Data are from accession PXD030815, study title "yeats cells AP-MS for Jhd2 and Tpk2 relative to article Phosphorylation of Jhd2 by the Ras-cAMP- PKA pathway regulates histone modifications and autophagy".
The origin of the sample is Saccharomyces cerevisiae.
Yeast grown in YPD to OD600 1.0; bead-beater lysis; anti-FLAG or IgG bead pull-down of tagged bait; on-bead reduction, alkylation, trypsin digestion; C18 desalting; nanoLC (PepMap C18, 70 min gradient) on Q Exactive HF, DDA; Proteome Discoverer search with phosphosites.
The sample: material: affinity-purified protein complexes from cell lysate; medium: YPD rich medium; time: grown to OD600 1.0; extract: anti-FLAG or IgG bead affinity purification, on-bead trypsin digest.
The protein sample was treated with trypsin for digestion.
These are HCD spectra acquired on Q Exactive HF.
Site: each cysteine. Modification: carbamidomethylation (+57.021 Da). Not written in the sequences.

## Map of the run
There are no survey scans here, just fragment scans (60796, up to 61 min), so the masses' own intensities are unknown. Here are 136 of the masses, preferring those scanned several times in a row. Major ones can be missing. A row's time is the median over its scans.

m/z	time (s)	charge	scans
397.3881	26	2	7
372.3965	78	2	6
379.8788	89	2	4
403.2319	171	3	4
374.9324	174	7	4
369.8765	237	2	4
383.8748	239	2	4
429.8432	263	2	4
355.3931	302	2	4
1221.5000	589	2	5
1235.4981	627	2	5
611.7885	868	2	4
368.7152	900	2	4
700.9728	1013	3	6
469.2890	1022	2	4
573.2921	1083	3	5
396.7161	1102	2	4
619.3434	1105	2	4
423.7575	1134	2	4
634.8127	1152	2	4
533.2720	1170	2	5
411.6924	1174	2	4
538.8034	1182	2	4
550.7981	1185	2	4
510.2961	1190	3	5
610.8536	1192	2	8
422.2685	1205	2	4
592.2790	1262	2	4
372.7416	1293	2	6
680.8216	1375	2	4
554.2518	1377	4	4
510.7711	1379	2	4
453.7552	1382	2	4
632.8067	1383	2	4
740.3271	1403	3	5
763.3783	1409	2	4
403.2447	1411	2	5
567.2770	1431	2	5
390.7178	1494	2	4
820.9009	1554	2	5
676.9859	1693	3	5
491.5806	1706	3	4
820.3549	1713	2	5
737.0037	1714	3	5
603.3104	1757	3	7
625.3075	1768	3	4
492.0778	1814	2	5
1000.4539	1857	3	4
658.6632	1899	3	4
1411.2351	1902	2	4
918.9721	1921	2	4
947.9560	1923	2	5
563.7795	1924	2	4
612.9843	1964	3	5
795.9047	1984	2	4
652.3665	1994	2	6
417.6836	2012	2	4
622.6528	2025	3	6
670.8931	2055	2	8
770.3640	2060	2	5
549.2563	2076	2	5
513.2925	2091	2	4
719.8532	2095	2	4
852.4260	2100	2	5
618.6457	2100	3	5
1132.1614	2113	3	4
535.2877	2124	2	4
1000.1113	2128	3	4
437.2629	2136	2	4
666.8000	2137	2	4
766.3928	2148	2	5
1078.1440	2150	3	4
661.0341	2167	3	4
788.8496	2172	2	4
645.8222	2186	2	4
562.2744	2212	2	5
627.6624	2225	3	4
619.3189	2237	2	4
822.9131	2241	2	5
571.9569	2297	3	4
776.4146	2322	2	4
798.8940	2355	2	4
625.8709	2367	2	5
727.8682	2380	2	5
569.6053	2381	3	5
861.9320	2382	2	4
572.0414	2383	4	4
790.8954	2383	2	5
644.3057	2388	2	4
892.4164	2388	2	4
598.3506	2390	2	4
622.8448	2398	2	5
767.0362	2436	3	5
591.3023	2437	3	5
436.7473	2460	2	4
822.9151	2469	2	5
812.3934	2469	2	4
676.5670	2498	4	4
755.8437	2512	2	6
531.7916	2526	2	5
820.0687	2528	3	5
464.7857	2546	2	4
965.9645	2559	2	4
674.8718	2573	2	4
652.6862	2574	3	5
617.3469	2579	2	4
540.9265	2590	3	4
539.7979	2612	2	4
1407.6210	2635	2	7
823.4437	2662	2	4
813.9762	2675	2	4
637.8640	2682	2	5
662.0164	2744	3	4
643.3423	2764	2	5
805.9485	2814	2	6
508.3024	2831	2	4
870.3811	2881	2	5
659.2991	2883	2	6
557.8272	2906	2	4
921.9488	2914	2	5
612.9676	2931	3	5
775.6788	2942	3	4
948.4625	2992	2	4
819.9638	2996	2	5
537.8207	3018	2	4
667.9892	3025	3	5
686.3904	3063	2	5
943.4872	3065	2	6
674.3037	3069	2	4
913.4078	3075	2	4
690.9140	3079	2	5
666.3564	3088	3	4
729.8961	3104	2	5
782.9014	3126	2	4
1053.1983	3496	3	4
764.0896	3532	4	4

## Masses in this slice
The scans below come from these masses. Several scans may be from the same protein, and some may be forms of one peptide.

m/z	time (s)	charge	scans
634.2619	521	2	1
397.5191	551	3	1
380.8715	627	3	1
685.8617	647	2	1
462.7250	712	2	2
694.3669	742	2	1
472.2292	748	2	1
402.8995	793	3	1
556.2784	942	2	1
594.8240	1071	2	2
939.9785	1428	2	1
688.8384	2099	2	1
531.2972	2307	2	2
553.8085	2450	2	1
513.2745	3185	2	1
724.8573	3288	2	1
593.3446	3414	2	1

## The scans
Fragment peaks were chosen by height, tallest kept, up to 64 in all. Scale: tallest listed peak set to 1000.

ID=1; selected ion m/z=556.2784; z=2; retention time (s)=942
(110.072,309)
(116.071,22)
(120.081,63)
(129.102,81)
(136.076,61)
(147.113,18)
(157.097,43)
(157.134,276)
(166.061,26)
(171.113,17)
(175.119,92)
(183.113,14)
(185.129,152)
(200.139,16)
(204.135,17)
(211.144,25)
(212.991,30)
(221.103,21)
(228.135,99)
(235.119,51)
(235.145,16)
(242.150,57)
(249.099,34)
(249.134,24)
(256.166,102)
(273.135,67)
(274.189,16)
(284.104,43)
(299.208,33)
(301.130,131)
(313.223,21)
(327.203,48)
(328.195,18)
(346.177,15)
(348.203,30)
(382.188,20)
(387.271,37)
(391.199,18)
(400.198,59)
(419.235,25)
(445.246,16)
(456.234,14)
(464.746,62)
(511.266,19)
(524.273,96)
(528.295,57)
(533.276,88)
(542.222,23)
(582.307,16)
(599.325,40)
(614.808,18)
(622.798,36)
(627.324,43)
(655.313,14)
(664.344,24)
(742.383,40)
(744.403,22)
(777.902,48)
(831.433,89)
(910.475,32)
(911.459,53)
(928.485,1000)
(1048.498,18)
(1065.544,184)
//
Candidate sequences: no peptide assigned

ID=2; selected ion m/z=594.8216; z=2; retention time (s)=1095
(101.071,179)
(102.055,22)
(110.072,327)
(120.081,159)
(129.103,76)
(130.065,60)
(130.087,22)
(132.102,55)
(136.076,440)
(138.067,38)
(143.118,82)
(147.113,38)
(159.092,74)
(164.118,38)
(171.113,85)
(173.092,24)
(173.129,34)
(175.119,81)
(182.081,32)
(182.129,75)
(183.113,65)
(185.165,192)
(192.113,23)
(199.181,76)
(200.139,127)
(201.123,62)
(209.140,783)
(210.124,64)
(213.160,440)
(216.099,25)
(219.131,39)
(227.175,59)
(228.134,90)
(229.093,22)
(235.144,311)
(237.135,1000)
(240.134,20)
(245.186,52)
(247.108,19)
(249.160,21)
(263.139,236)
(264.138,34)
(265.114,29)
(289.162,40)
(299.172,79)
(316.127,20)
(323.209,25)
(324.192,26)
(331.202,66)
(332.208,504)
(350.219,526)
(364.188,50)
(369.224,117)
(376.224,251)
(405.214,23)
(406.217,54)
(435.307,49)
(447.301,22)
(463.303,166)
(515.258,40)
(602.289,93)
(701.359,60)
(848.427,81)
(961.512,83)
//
Candidate sequences:
- QVIFVSPENR [good]
From: Phosphopantothenate--cysteine ligase CAB2 (CAB2, P40506)
Labelled peaks:
- 101.071: a1
- 102.055: Imm-E
- 120.081: Imm-F
- 175.119: y1
- 200.139: a2
- 210.124: b2-H2O
- 228.134: b2
- 289.162: y2
- 323.209: b3-H2O
- 324.192: b3-NH3
- 515.258: y4
- 602.289: y5
- 701.359: y6
- 848.427: y7
- 961.512: y8

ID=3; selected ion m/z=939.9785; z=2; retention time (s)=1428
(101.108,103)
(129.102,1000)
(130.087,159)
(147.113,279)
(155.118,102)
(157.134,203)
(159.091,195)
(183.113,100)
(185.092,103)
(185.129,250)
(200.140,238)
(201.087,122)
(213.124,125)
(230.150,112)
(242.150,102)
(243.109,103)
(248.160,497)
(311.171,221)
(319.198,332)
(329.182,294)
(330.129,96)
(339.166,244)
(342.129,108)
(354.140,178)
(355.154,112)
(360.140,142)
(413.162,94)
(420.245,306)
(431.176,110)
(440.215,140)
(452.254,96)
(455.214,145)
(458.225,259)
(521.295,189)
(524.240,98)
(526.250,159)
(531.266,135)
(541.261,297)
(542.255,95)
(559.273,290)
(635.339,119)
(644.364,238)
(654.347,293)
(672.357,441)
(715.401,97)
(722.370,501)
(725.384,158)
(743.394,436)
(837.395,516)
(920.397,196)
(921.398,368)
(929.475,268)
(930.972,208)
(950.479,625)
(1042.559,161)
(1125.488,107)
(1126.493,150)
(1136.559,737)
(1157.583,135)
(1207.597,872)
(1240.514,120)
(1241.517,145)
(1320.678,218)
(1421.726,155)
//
Candidate sequences:
- KAEETIAWLDSNTTATK [firm]
From: Heat shock protein SSA2 (SSA2, P10592)
Labelled peaks:
- 101.108: a1
- 129.102: y1-H2O
- 130.087: y1-NH3
- 147.113: y1
- 157.134: internal IA-CO
- 159.091: Imm-W
- 183.113: b2-NH3
- 185.129: internal IA
- 200.140: b2
- 201.087: internal AE
- 230.150: y2-H2O
- 248.160: y2
- 311.171: b3-H2O
- 319.198: y3
- 329.182: b3
- 330.129: internal AEE
- 342.129: internal EET-H2O
- 360.140: internal EET
- 420.245: y4
- 431.176: internal AEET
- 440.215: b4-H2O
- 458.225: b4
- 521.295: y5
- 541.261: b5-H2O
- 559.273: b5
- 635.339: y6
- 644.364: a6
- 654.347: b6-H2O
- 672.357: b6
- 715.401: a7
- 722.370: y7
- 725.384: b7-H2O
- 743.394: b7
- 837.395: y8
- 929.475: b8
- 930.972: p-H2O 2+
- 950.479: y9
- 1042.559: b9
- 1136.559: y10
- 1157.583: b10
- 1207.597: y11
- 1320.678: y12
- 1421.726: y13

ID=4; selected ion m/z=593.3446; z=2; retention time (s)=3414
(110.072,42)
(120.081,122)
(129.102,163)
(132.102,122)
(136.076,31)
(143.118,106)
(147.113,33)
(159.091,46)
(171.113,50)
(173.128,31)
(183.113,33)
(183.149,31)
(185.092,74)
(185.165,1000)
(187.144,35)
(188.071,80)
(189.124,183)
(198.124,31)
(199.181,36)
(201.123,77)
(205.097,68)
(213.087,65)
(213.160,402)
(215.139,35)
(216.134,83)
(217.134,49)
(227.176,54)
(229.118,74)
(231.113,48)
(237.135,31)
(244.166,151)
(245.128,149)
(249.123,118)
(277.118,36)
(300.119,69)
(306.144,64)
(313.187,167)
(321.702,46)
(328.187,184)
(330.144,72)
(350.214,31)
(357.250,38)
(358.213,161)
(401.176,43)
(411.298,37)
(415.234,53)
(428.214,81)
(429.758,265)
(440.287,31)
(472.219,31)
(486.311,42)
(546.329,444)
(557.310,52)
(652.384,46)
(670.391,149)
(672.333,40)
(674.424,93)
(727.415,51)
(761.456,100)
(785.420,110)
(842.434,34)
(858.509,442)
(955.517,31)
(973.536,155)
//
Candidate sequences:
- VLDPSKPFLGL [firm]
From: CTP synthase 1 (URA7, P28274)
Labelled peaks:
- 120.081: Imm-F
- 132.102: y1
- 171.113: y2-H2O
- 185.092: internal PS
- 185.165: a2
- 189.124: y2
- 198.124: internal SK-H2O
- 201.123: internal LD-CO
- 213.087: internal DP
- 213.160: b2
- 216.134: internal SK
- 217.134: internal PF-CO
- 229.118: internal LD
- 245.128: internal PF
- 300.119: internal DPS
- 313.187: internal PSK
- 328.187: b3
- 358.213: internal PFL
- 415.234: internal PFLG
- 428.214: internal DPSK
- 429.758: y8 2+
- 486.311: internal KPFL
- 546.329: y5
- 557.310: internal PSKPF
- 670.391: internal PSKPFL
- 674.424: y6
- 761.456: y7
- 858.509: y8
- 955.517: y9-H2O
- 973.536: y9

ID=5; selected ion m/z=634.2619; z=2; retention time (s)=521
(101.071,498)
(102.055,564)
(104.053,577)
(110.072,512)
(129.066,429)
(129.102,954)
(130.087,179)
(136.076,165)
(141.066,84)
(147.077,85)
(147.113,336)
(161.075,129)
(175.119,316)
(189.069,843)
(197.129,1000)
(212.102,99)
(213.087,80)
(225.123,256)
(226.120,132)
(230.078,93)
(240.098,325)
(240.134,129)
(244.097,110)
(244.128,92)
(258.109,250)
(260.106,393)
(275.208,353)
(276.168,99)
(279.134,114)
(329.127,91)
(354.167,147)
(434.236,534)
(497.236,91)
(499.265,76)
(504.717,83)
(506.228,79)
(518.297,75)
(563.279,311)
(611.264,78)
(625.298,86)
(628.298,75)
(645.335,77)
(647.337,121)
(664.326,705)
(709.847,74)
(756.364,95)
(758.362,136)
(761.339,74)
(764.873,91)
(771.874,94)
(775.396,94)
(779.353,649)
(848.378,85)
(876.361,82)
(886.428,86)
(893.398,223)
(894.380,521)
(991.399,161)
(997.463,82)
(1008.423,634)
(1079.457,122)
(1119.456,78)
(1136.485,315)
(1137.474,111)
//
Candidate sequences:
- MGANN(+0.98)DTEGTTR [good]
- MGAN(+0.98)NDTEGTTR [speculative]
From: Phosphopantothenate--cysteine ligase CAB2 (CAB2, P40506)
Labelled peaks for the first candidate:
- 101.071: internal GA-CO
- 102.055: Imm-E
- 104.053: Imm-M
- 129.066: internal GA
- 161.075: a2
- 175.119: y1
- 189.069: b2
- 230.078: internal NN(+0.98)
- 260.106: b3
- 276.168: y2
- 434.236: y4
- 504.717: y9 2+
- 563.279: y5
- 664.326: y6
- 761.339: y7-H2O
- 779.353: y7
- 894.380: y8
- 991.399: y9-NH3
- 1008.423: y9
- 1079.457: y10
- 1119.456: y11-NH3
- 1136.485: y11

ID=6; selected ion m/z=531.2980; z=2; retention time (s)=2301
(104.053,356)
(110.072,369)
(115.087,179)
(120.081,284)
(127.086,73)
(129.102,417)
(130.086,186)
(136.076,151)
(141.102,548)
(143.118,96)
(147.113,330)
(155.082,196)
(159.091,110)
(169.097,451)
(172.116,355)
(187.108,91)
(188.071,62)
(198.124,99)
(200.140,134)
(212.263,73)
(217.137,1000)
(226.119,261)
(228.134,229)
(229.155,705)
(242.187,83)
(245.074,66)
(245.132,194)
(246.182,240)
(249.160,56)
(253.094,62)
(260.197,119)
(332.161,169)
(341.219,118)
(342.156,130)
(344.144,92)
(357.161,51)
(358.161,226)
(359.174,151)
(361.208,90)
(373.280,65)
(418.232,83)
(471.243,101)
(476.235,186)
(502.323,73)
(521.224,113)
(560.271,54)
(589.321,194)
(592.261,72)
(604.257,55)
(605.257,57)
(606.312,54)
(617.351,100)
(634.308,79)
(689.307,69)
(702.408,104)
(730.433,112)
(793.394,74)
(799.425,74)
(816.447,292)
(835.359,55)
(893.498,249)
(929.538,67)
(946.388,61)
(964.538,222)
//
Candidate sequences:
- PAYIDELIK [firm]
From: Phosphopantothenate--cysteine ligase CAB2 (CAB2, P40506)
Labelled peaks:
- 129.102: y1-H2O
- 130.086: y1-NH3
- 136.076: Imm-Y
- 141.102: a2
- 147.113: y1
- 169.097: b2
- 242.187: y2-H2O
- 260.197: y2
- 332.161: b3
- 358.161: internal IDE
- 373.280: y3
- 471.243: internal IDEL
- 502.323: y4
- 521.224: internal YIDE
- 560.271: b5
- 617.351: y5
- 730.433: y6
- 893.498: y7
- 964.538: y8

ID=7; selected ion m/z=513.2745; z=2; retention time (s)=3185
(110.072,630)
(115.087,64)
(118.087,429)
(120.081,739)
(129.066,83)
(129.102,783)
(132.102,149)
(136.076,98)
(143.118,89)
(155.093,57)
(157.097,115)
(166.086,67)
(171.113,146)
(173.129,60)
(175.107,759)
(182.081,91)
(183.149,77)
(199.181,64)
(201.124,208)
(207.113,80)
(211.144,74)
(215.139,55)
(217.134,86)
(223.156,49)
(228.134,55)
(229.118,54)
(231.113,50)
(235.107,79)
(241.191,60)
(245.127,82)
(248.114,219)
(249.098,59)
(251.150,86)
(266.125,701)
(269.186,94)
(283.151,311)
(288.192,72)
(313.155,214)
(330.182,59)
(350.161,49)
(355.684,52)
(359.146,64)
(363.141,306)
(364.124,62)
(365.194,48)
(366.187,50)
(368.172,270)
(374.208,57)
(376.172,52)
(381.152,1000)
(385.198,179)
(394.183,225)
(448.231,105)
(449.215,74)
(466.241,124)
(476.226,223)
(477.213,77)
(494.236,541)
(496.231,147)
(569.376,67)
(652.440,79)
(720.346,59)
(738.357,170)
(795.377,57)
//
Candidate sequences:
- ENHIPFLGV [firm]
From: CTP synthase 1 (URA7, P28274)
Labelled peaks:
- 110.072: Imm-H
- 118.087: y1
- 120.081: Imm-F
- 143.118: internal LG-CO
- 157.097: y2-H2O
- 171.113: internal LG
- 175.107: y2
- 183.149: internal IP-CO
- 211.144: internal IP
- 217.134: internal PF-CO
- 223.156: internal HI-CO
- 245.127: internal PF
- 251.150: internal HI
- 288.192: y3
- 363.141: b3-H2O
- 364.124: b3-NH3
- 365.194: internal NHI
- 381.152: b3
- 466.241: a4
- 476.226: b4-H2O
- 477.213: b4-NH3
- 494.236: b4
- 720.346: b6-H2O
- 738.357: b6

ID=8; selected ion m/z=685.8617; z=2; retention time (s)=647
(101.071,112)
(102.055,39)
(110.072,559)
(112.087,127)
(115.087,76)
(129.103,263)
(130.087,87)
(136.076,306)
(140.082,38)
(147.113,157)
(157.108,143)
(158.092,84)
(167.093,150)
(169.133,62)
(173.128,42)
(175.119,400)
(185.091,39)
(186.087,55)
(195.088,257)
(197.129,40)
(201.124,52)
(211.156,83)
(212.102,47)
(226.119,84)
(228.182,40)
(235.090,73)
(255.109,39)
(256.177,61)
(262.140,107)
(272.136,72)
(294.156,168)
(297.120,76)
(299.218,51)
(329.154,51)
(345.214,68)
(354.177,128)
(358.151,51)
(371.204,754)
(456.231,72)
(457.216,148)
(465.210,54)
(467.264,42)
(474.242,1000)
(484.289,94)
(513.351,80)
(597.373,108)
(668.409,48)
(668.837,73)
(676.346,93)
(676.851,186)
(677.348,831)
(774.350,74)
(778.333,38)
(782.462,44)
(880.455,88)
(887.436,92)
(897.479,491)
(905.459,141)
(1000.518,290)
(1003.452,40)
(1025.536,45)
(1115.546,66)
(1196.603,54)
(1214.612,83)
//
Candidate sequences:
- RVDIIANDQGNR [firm]
From: Heat shock protein SSA2 (SSA2, P10592) (or a close relative)
Labelled peaks:
- 101.071: Imm-Q
- 112.087: Imm-R-NH3
- 157.108: y1-H2O
- 158.092: y1-NH3
- 175.119: y1
- 186.087: internal AN
- 228.182: a2
- 256.177: b2
- 272.136: y2-NH3
- 329.154: y3-NH3
- 354.177: b3-NH3
- 371.204: b3
- 456.231: y4-H2O
- 457.216: y4-NH3
- 467.264: b4-NH3
- 474.242: y4
- 484.289: b4
- 597.373: b5
- 668.409: b6
- 676.851: p-H2O 2+
- 677.348: p-NH3 2+
- 774.350: y7
- 880.455: b8-NH3
- 887.436: y8
- 897.479: b8
- 1000.518: y9
- 1025.536: b9
- 1115.546: y10
- 1196.603: b11
- 1214.612: y11

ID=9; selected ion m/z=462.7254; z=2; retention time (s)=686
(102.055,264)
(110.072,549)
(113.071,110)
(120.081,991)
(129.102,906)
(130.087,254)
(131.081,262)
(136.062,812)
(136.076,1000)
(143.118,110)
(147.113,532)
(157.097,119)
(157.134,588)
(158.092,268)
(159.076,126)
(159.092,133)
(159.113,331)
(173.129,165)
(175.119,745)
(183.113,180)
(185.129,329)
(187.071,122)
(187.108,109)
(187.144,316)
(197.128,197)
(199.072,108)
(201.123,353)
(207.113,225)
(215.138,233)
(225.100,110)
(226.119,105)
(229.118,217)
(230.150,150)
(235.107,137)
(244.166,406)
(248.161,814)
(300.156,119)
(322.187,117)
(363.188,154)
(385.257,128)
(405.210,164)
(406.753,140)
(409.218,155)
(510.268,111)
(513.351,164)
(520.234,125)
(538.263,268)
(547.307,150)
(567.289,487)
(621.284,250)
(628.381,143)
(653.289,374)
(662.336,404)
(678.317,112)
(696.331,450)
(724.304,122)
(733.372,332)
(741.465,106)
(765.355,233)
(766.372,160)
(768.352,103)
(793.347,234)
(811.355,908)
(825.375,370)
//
Candidate sequences:
- VGFTDTER [good]
From: Heat shock protein SSA2 (SSA2, P10592)
Labelled peaks:
- 102.055: Imm-E
- 120.081: Imm-F
- 129.102: a2
- 157.097: b2
- 158.092: y1-NH3
- 175.119: y1
- 405.210: b4
- 520.234: b5
- 621.284: b6
- 768.352: y6
- 825.375: y7

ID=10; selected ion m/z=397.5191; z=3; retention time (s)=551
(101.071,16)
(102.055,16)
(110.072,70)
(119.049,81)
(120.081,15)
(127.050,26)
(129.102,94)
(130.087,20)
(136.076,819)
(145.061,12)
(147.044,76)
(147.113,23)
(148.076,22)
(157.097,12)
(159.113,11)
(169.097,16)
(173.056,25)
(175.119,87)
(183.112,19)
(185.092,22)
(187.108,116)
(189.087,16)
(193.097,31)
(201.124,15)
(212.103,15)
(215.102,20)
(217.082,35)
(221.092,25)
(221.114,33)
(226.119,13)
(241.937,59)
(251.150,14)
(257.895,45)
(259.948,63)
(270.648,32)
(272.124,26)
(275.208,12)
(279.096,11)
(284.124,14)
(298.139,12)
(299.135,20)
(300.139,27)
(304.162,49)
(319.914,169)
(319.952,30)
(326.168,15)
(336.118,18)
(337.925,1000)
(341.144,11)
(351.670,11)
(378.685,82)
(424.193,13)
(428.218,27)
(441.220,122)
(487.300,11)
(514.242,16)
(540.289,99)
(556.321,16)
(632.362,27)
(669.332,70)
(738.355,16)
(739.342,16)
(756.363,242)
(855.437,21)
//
Candidate sequences:
- YGDVSEVHER [firm]
From: CTP synthase 1 (URA7, P28274)
Labelled peaks:
- 102.055: Imm-E
- 110.072: Imm-H
- 136.076: Imm-Y
- 145.061: internal GD-CO
- 159.113: internal VS-CO
- 169.097: internal VS-H2O
- 173.056: internal GD
- 175.119: y1
- 187.108: internal VS
- 189.087: internal SE-CO
- 193.097: a2
- 215.102: internal DV
- 217.082: internal SE
- 221.092: b2
- 221.114: y3 2+
- 270.648: y4 2+
- 272.124: internal GDV
- 304.162: y2
- 326.168: y5-H2O 2+
- 336.118: b3
- 378.685: y6 2+
- 424.193: y3-NH3
- 428.218: y7 2+
- 441.220: y3
- 514.242: y9 2+
- 540.289: y4
- 669.332: y5
- 738.355: y6-H2O
- 739.342: y6-NH3
- 756.363: y6
- 855.437: y7

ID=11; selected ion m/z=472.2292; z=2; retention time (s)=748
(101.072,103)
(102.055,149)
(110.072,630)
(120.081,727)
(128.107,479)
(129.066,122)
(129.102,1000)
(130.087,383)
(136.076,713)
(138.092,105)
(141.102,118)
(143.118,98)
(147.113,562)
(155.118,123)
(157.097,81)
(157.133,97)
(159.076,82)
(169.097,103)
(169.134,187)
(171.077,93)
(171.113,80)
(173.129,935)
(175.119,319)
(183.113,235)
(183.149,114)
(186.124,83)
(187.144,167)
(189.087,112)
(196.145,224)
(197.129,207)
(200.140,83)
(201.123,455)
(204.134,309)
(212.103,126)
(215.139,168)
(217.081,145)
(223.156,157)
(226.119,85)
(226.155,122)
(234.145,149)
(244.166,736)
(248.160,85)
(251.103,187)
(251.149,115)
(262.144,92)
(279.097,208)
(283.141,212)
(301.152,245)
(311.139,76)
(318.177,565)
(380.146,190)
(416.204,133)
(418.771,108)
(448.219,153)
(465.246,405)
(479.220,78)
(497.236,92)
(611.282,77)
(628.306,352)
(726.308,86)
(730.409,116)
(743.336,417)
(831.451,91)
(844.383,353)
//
Candidate sequences:
- VTDYFNGK [firm]
From: Heat shock protein SSA2 (SSA2, P10592) (or a close relative)
Labelled peaks:
- 120.081: Imm-F
- 129.102: y1-H2O
- 130.087: y1-NH3
- 136.076: Imm-Y
- 147.113: y1
- 173.129: a2
- 183.113: b2-H2O
- 186.124: y2-H2O
- 189.087: internal TD-CO
- 201.123: b2
- 204.134: y2
- 217.081: internal TD
- 251.103: internal DY-CO
- 279.097: internal DY
- 301.152: y3-NH3
- 311.139: internal YF
- 318.177: y3
- 380.146: internal TDY
- 448.219: y4-NH3
- 465.246: y4
- 611.282: y5-NH3
- 628.306: y5
- 726.308: y6-NH3
- 743.336: y6
- 844.383: y7

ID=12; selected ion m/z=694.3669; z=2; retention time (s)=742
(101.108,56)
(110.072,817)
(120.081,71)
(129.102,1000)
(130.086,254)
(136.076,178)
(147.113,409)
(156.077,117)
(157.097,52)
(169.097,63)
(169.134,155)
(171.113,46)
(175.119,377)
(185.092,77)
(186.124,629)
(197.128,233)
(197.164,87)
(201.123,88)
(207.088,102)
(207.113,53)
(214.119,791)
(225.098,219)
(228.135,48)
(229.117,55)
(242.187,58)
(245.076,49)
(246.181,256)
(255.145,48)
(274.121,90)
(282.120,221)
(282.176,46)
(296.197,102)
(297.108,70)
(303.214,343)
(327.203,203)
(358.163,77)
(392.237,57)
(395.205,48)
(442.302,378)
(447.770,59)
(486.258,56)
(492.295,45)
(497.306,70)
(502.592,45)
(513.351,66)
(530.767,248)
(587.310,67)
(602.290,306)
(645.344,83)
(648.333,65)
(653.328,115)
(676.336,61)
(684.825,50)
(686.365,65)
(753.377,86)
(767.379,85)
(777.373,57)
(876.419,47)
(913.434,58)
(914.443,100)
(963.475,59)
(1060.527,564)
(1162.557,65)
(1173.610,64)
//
Candidate sequences:
- NVLPSVETEDKR at M+1 [firm]
From: rRNA-processing protein FCF2 (FCF2, Q12035)
Labelled peaks:
- 101.108: Imm-K
- 175.119: y1
- 186.124: a2
- 214.119: b2
- 303.214: y2
- 327.203: b3
- 530.767: y9 2+
- 587.310: y10 2+
- 648.333: y5
- 777.373: y6
- 963.475: y8
- 1060.527: y9
- 1173.610: y10

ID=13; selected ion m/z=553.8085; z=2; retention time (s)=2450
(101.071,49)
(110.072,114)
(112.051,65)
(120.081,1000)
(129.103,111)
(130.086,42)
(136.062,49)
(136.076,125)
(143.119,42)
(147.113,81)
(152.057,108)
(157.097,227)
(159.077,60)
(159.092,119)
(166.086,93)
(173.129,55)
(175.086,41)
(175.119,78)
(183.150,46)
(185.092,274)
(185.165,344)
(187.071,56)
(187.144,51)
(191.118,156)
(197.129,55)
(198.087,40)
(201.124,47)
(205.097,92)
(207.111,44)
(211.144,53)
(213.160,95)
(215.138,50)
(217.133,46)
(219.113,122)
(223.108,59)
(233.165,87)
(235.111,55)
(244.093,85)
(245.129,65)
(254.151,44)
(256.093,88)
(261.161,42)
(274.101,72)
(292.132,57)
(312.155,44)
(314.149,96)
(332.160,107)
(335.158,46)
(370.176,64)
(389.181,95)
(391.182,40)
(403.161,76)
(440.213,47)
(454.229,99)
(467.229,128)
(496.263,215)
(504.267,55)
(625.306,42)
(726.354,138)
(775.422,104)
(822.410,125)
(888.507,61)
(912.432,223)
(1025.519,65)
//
Candidate sequences:
- FAIGTIIEDK [firm]
From: rRNA-processing protein FCF2 (FCF2, Q12035)
Labelled peaks:
- 120.081: Imm-F
- 129.103: y1-H2O
- 130.086: y1-NH3
- 147.113: y1
- 191.118: a2
- 219.113: b2
- 391.182: y3
- 504.267: y4
- 775.422: y7
- 888.507: y8
Probable co-eluting peptide: LVDASFIWTEPHSR (3+, m/z 553.28): y1 175.119, b2 213.160, y4 496.263, y5 625.306, y6 726.354, y7 912.432, y8 1025.519

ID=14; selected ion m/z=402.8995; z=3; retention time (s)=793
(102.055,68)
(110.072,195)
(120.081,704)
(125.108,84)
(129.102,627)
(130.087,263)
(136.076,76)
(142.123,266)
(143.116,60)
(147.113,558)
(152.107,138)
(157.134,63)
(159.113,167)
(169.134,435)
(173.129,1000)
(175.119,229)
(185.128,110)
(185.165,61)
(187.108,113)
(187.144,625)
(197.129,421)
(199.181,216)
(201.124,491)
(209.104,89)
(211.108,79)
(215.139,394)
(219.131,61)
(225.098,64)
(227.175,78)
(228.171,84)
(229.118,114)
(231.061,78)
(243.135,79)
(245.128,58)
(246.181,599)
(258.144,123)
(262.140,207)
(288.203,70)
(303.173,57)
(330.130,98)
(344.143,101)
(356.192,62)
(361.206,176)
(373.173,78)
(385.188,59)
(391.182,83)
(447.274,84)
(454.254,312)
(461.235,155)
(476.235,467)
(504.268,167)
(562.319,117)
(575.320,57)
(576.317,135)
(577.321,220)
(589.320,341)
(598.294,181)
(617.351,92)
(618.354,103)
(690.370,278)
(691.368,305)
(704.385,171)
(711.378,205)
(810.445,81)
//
Candidate sequences:
- SLVPVIHGEQK [firm]
From: CTP synthase 1 (URA7, P28274) (or a close relative)
Labelled peaks:
- 102.055: Imm-E
- 110.072: Imm-H
- 129.102: y1-H2O
- 130.087: y1-NH3
- 147.113: y1
- 173.129: a2
- 201.124: b2
- 258.144: y2-NH3
- 303.173: y8 3+
- 356.192: y6 2+
- 447.274: internal PVIH
- 454.254: y8 2+
- 461.235: y4
- 598.294: y5
- 711.378: y6
- 810.445: y7

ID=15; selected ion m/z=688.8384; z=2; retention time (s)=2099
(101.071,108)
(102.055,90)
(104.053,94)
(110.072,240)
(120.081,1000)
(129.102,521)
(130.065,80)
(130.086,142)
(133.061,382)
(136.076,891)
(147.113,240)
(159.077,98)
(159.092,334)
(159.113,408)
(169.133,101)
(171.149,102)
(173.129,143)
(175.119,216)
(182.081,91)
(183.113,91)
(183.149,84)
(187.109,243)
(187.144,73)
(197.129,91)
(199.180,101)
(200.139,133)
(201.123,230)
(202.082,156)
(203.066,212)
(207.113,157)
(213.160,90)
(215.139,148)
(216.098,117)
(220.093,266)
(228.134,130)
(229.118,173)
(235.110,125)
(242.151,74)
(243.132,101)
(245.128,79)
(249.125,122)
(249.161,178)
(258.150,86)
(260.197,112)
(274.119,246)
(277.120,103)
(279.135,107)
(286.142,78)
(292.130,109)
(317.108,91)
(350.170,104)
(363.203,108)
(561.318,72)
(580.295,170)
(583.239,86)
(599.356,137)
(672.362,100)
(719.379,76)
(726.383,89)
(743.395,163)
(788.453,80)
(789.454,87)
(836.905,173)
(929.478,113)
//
Against scan 3, the neutral mass is about 502.28 Da lighter. Shared peaks include that scan's b2, b6, b7 and b8. Moved by the same mass: scan 3's y6 to 133.061 (y1 here), y7 to 220.093 (y2 here).
Candidate sequences:
- KAEETIAWLDSN [firm]
From: Heat shock protein SSA2 (SSA2, P10592)
Labelled peaks:
- 102.055: Imm-E
- 133.061: y1
- 159.092: Imm-W
- 183.113: b2-NH3
- 200.139: b2
- 202.082: y2-H2O
- 203.066: y2-NH3
- 220.093: y2
- 317.108: y3-H2O
- 672.362: b6
- 743.395: b7
- 929.478: b8

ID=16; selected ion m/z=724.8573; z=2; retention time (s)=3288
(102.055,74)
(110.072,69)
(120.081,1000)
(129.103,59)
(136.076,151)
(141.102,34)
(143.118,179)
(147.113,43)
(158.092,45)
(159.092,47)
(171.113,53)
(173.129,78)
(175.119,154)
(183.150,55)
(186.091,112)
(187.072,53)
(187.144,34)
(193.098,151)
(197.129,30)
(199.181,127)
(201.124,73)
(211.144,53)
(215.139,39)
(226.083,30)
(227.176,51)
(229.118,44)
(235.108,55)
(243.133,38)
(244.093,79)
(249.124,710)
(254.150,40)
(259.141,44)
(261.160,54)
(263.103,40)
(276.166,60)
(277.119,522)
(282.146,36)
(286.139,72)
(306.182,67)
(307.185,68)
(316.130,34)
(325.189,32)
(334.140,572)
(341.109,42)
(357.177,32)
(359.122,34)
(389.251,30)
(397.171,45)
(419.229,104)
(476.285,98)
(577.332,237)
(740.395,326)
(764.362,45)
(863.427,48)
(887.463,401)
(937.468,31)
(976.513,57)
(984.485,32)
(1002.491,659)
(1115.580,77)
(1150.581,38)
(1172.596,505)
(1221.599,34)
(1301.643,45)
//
Candidate sequences:
- FEGIDFYTSITR [firm]
From: Heat shock protein SSA2 (SSA2, P10592) (or a close relative)
Labelled peaks:
- 102.055: Imm-E
- 120.081: Imm-F
- 136.076: Imm-Y
- 143.118: internal GI-CO
- 158.092: y1-NH3
- 171.113: internal GI
- 173.129: internal SI-CO
- 175.119: y1
- 187.072: internal EG
- 187.144: internal IT-CO
- 197.129: internal IT-H2O
- 201.124: internal SI
- 215.139: internal IT
- 229.118: internal ID
- 235.108: internal DF-CO
- 249.124: a2
- 259.141: y2-NH3
- 263.103: internal DF
- 276.166: y2
- 277.119: b2
- 286.139: internal GID
- 316.130: b3-H2O
- 334.140: b3
- 389.251: y3
- 476.285: y4
- 577.332: y5
- 740.395: y6
- 887.463: y7
- 984.485: y8-H2O
- 1002.491: y8
- 1115.580: y9
- 1172.596: y10
- 1301.643: y11

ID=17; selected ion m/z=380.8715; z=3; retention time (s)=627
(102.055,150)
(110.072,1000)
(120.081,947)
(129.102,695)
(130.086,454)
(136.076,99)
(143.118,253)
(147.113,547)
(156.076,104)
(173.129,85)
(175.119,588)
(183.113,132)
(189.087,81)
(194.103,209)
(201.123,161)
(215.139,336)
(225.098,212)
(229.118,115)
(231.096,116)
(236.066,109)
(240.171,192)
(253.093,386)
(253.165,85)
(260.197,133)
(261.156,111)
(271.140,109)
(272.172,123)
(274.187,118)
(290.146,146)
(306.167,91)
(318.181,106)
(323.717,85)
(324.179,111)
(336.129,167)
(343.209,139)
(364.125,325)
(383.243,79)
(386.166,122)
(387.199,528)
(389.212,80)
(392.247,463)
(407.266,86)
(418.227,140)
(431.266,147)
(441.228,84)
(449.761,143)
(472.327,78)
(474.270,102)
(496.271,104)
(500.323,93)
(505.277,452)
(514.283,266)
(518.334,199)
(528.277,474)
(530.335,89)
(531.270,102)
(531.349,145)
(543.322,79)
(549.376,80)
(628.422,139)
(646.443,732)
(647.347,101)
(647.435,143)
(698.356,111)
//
Candidate sequences:
- VTEISHAIDR [good]
From: Phosphopantothenate--cysteine ligase CAB2 (CAB2, P40506)
Labelled peaks:
- 102.055: Imm-E
- 110.072: Imm-H
- 173.129: a2
- 175.119: y1
- 183.113: b2-H2O
- 201.123: b2
- 290.146: y2
- 306.167: y5 2+
- 474.270: y4
- 698.356: y6

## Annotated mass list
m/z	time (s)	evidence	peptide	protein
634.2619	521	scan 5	MGANN(+0.98)DTEGTTR (site uncertain)	CAB2
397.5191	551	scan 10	YGDVSEVHER	URA7
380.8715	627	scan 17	VTEISHAIDR	CAB2
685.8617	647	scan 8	RVDIIANDQGNR	SSA2 (or a close relative)
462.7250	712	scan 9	VGFTDTER	SSA2
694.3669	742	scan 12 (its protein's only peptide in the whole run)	NVLPSVETEDKR at M+1	FCF2 (rests on one peptide)
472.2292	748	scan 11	VTDYFNGK	SSA2 (or a close relative)
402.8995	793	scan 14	SLVPVIHGEQK	URA7 (or a close relative)
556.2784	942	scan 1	unlabelled	-
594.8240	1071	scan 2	QVIFVSPENR	CAB2
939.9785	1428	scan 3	KAEETIAWLDSNTTATK	SSA2
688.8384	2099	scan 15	KAEETIAWLDSN	SSA2
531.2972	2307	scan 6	PAYIDELIK	CAB2
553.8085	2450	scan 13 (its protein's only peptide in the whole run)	FAIGTIIEDK	FCF2 (rests on one peptide)
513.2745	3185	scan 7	ENHIPFLGV	URA7
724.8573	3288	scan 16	FEGIDFYTSITR	SSA2 (or a close relative)
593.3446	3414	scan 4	VLDPSKPFLGL	URA7

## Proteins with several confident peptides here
- Scans 2, 5, 6 and 17: 4 peptides of Phosphopantothenate--cysteine ligase CAB2 (CAB2, P40506). These scans cover residues 16-25, 50-58, 235-246 and 316-325 of its 365 residues.
- Scans 3, 8, 9, 11, 15 and 16: 6 peptides of Heat shock protein SSA2 (SSA2, P10592). These scans cover residues 23-34, 40-47, 285-296, 347-354 and 568-584 of its 639 residues. 3 of the peptides could also come from a close relative.
- Scans 4, 7, 10 and 14: 4 peptides of CTP synthase 1 (URA7, P28274). These scans cover residues 181-191, 395-403, 477-486 and 542-552 of its 579 residues. 1 of the peptides could also come from a close relative.
- Scans 12 and 13: 2 peptides of rRNA-processing protein FCF2 (FCF2, Q12035). These scans cover residues 80-91 and 147-156 of its 217 residues.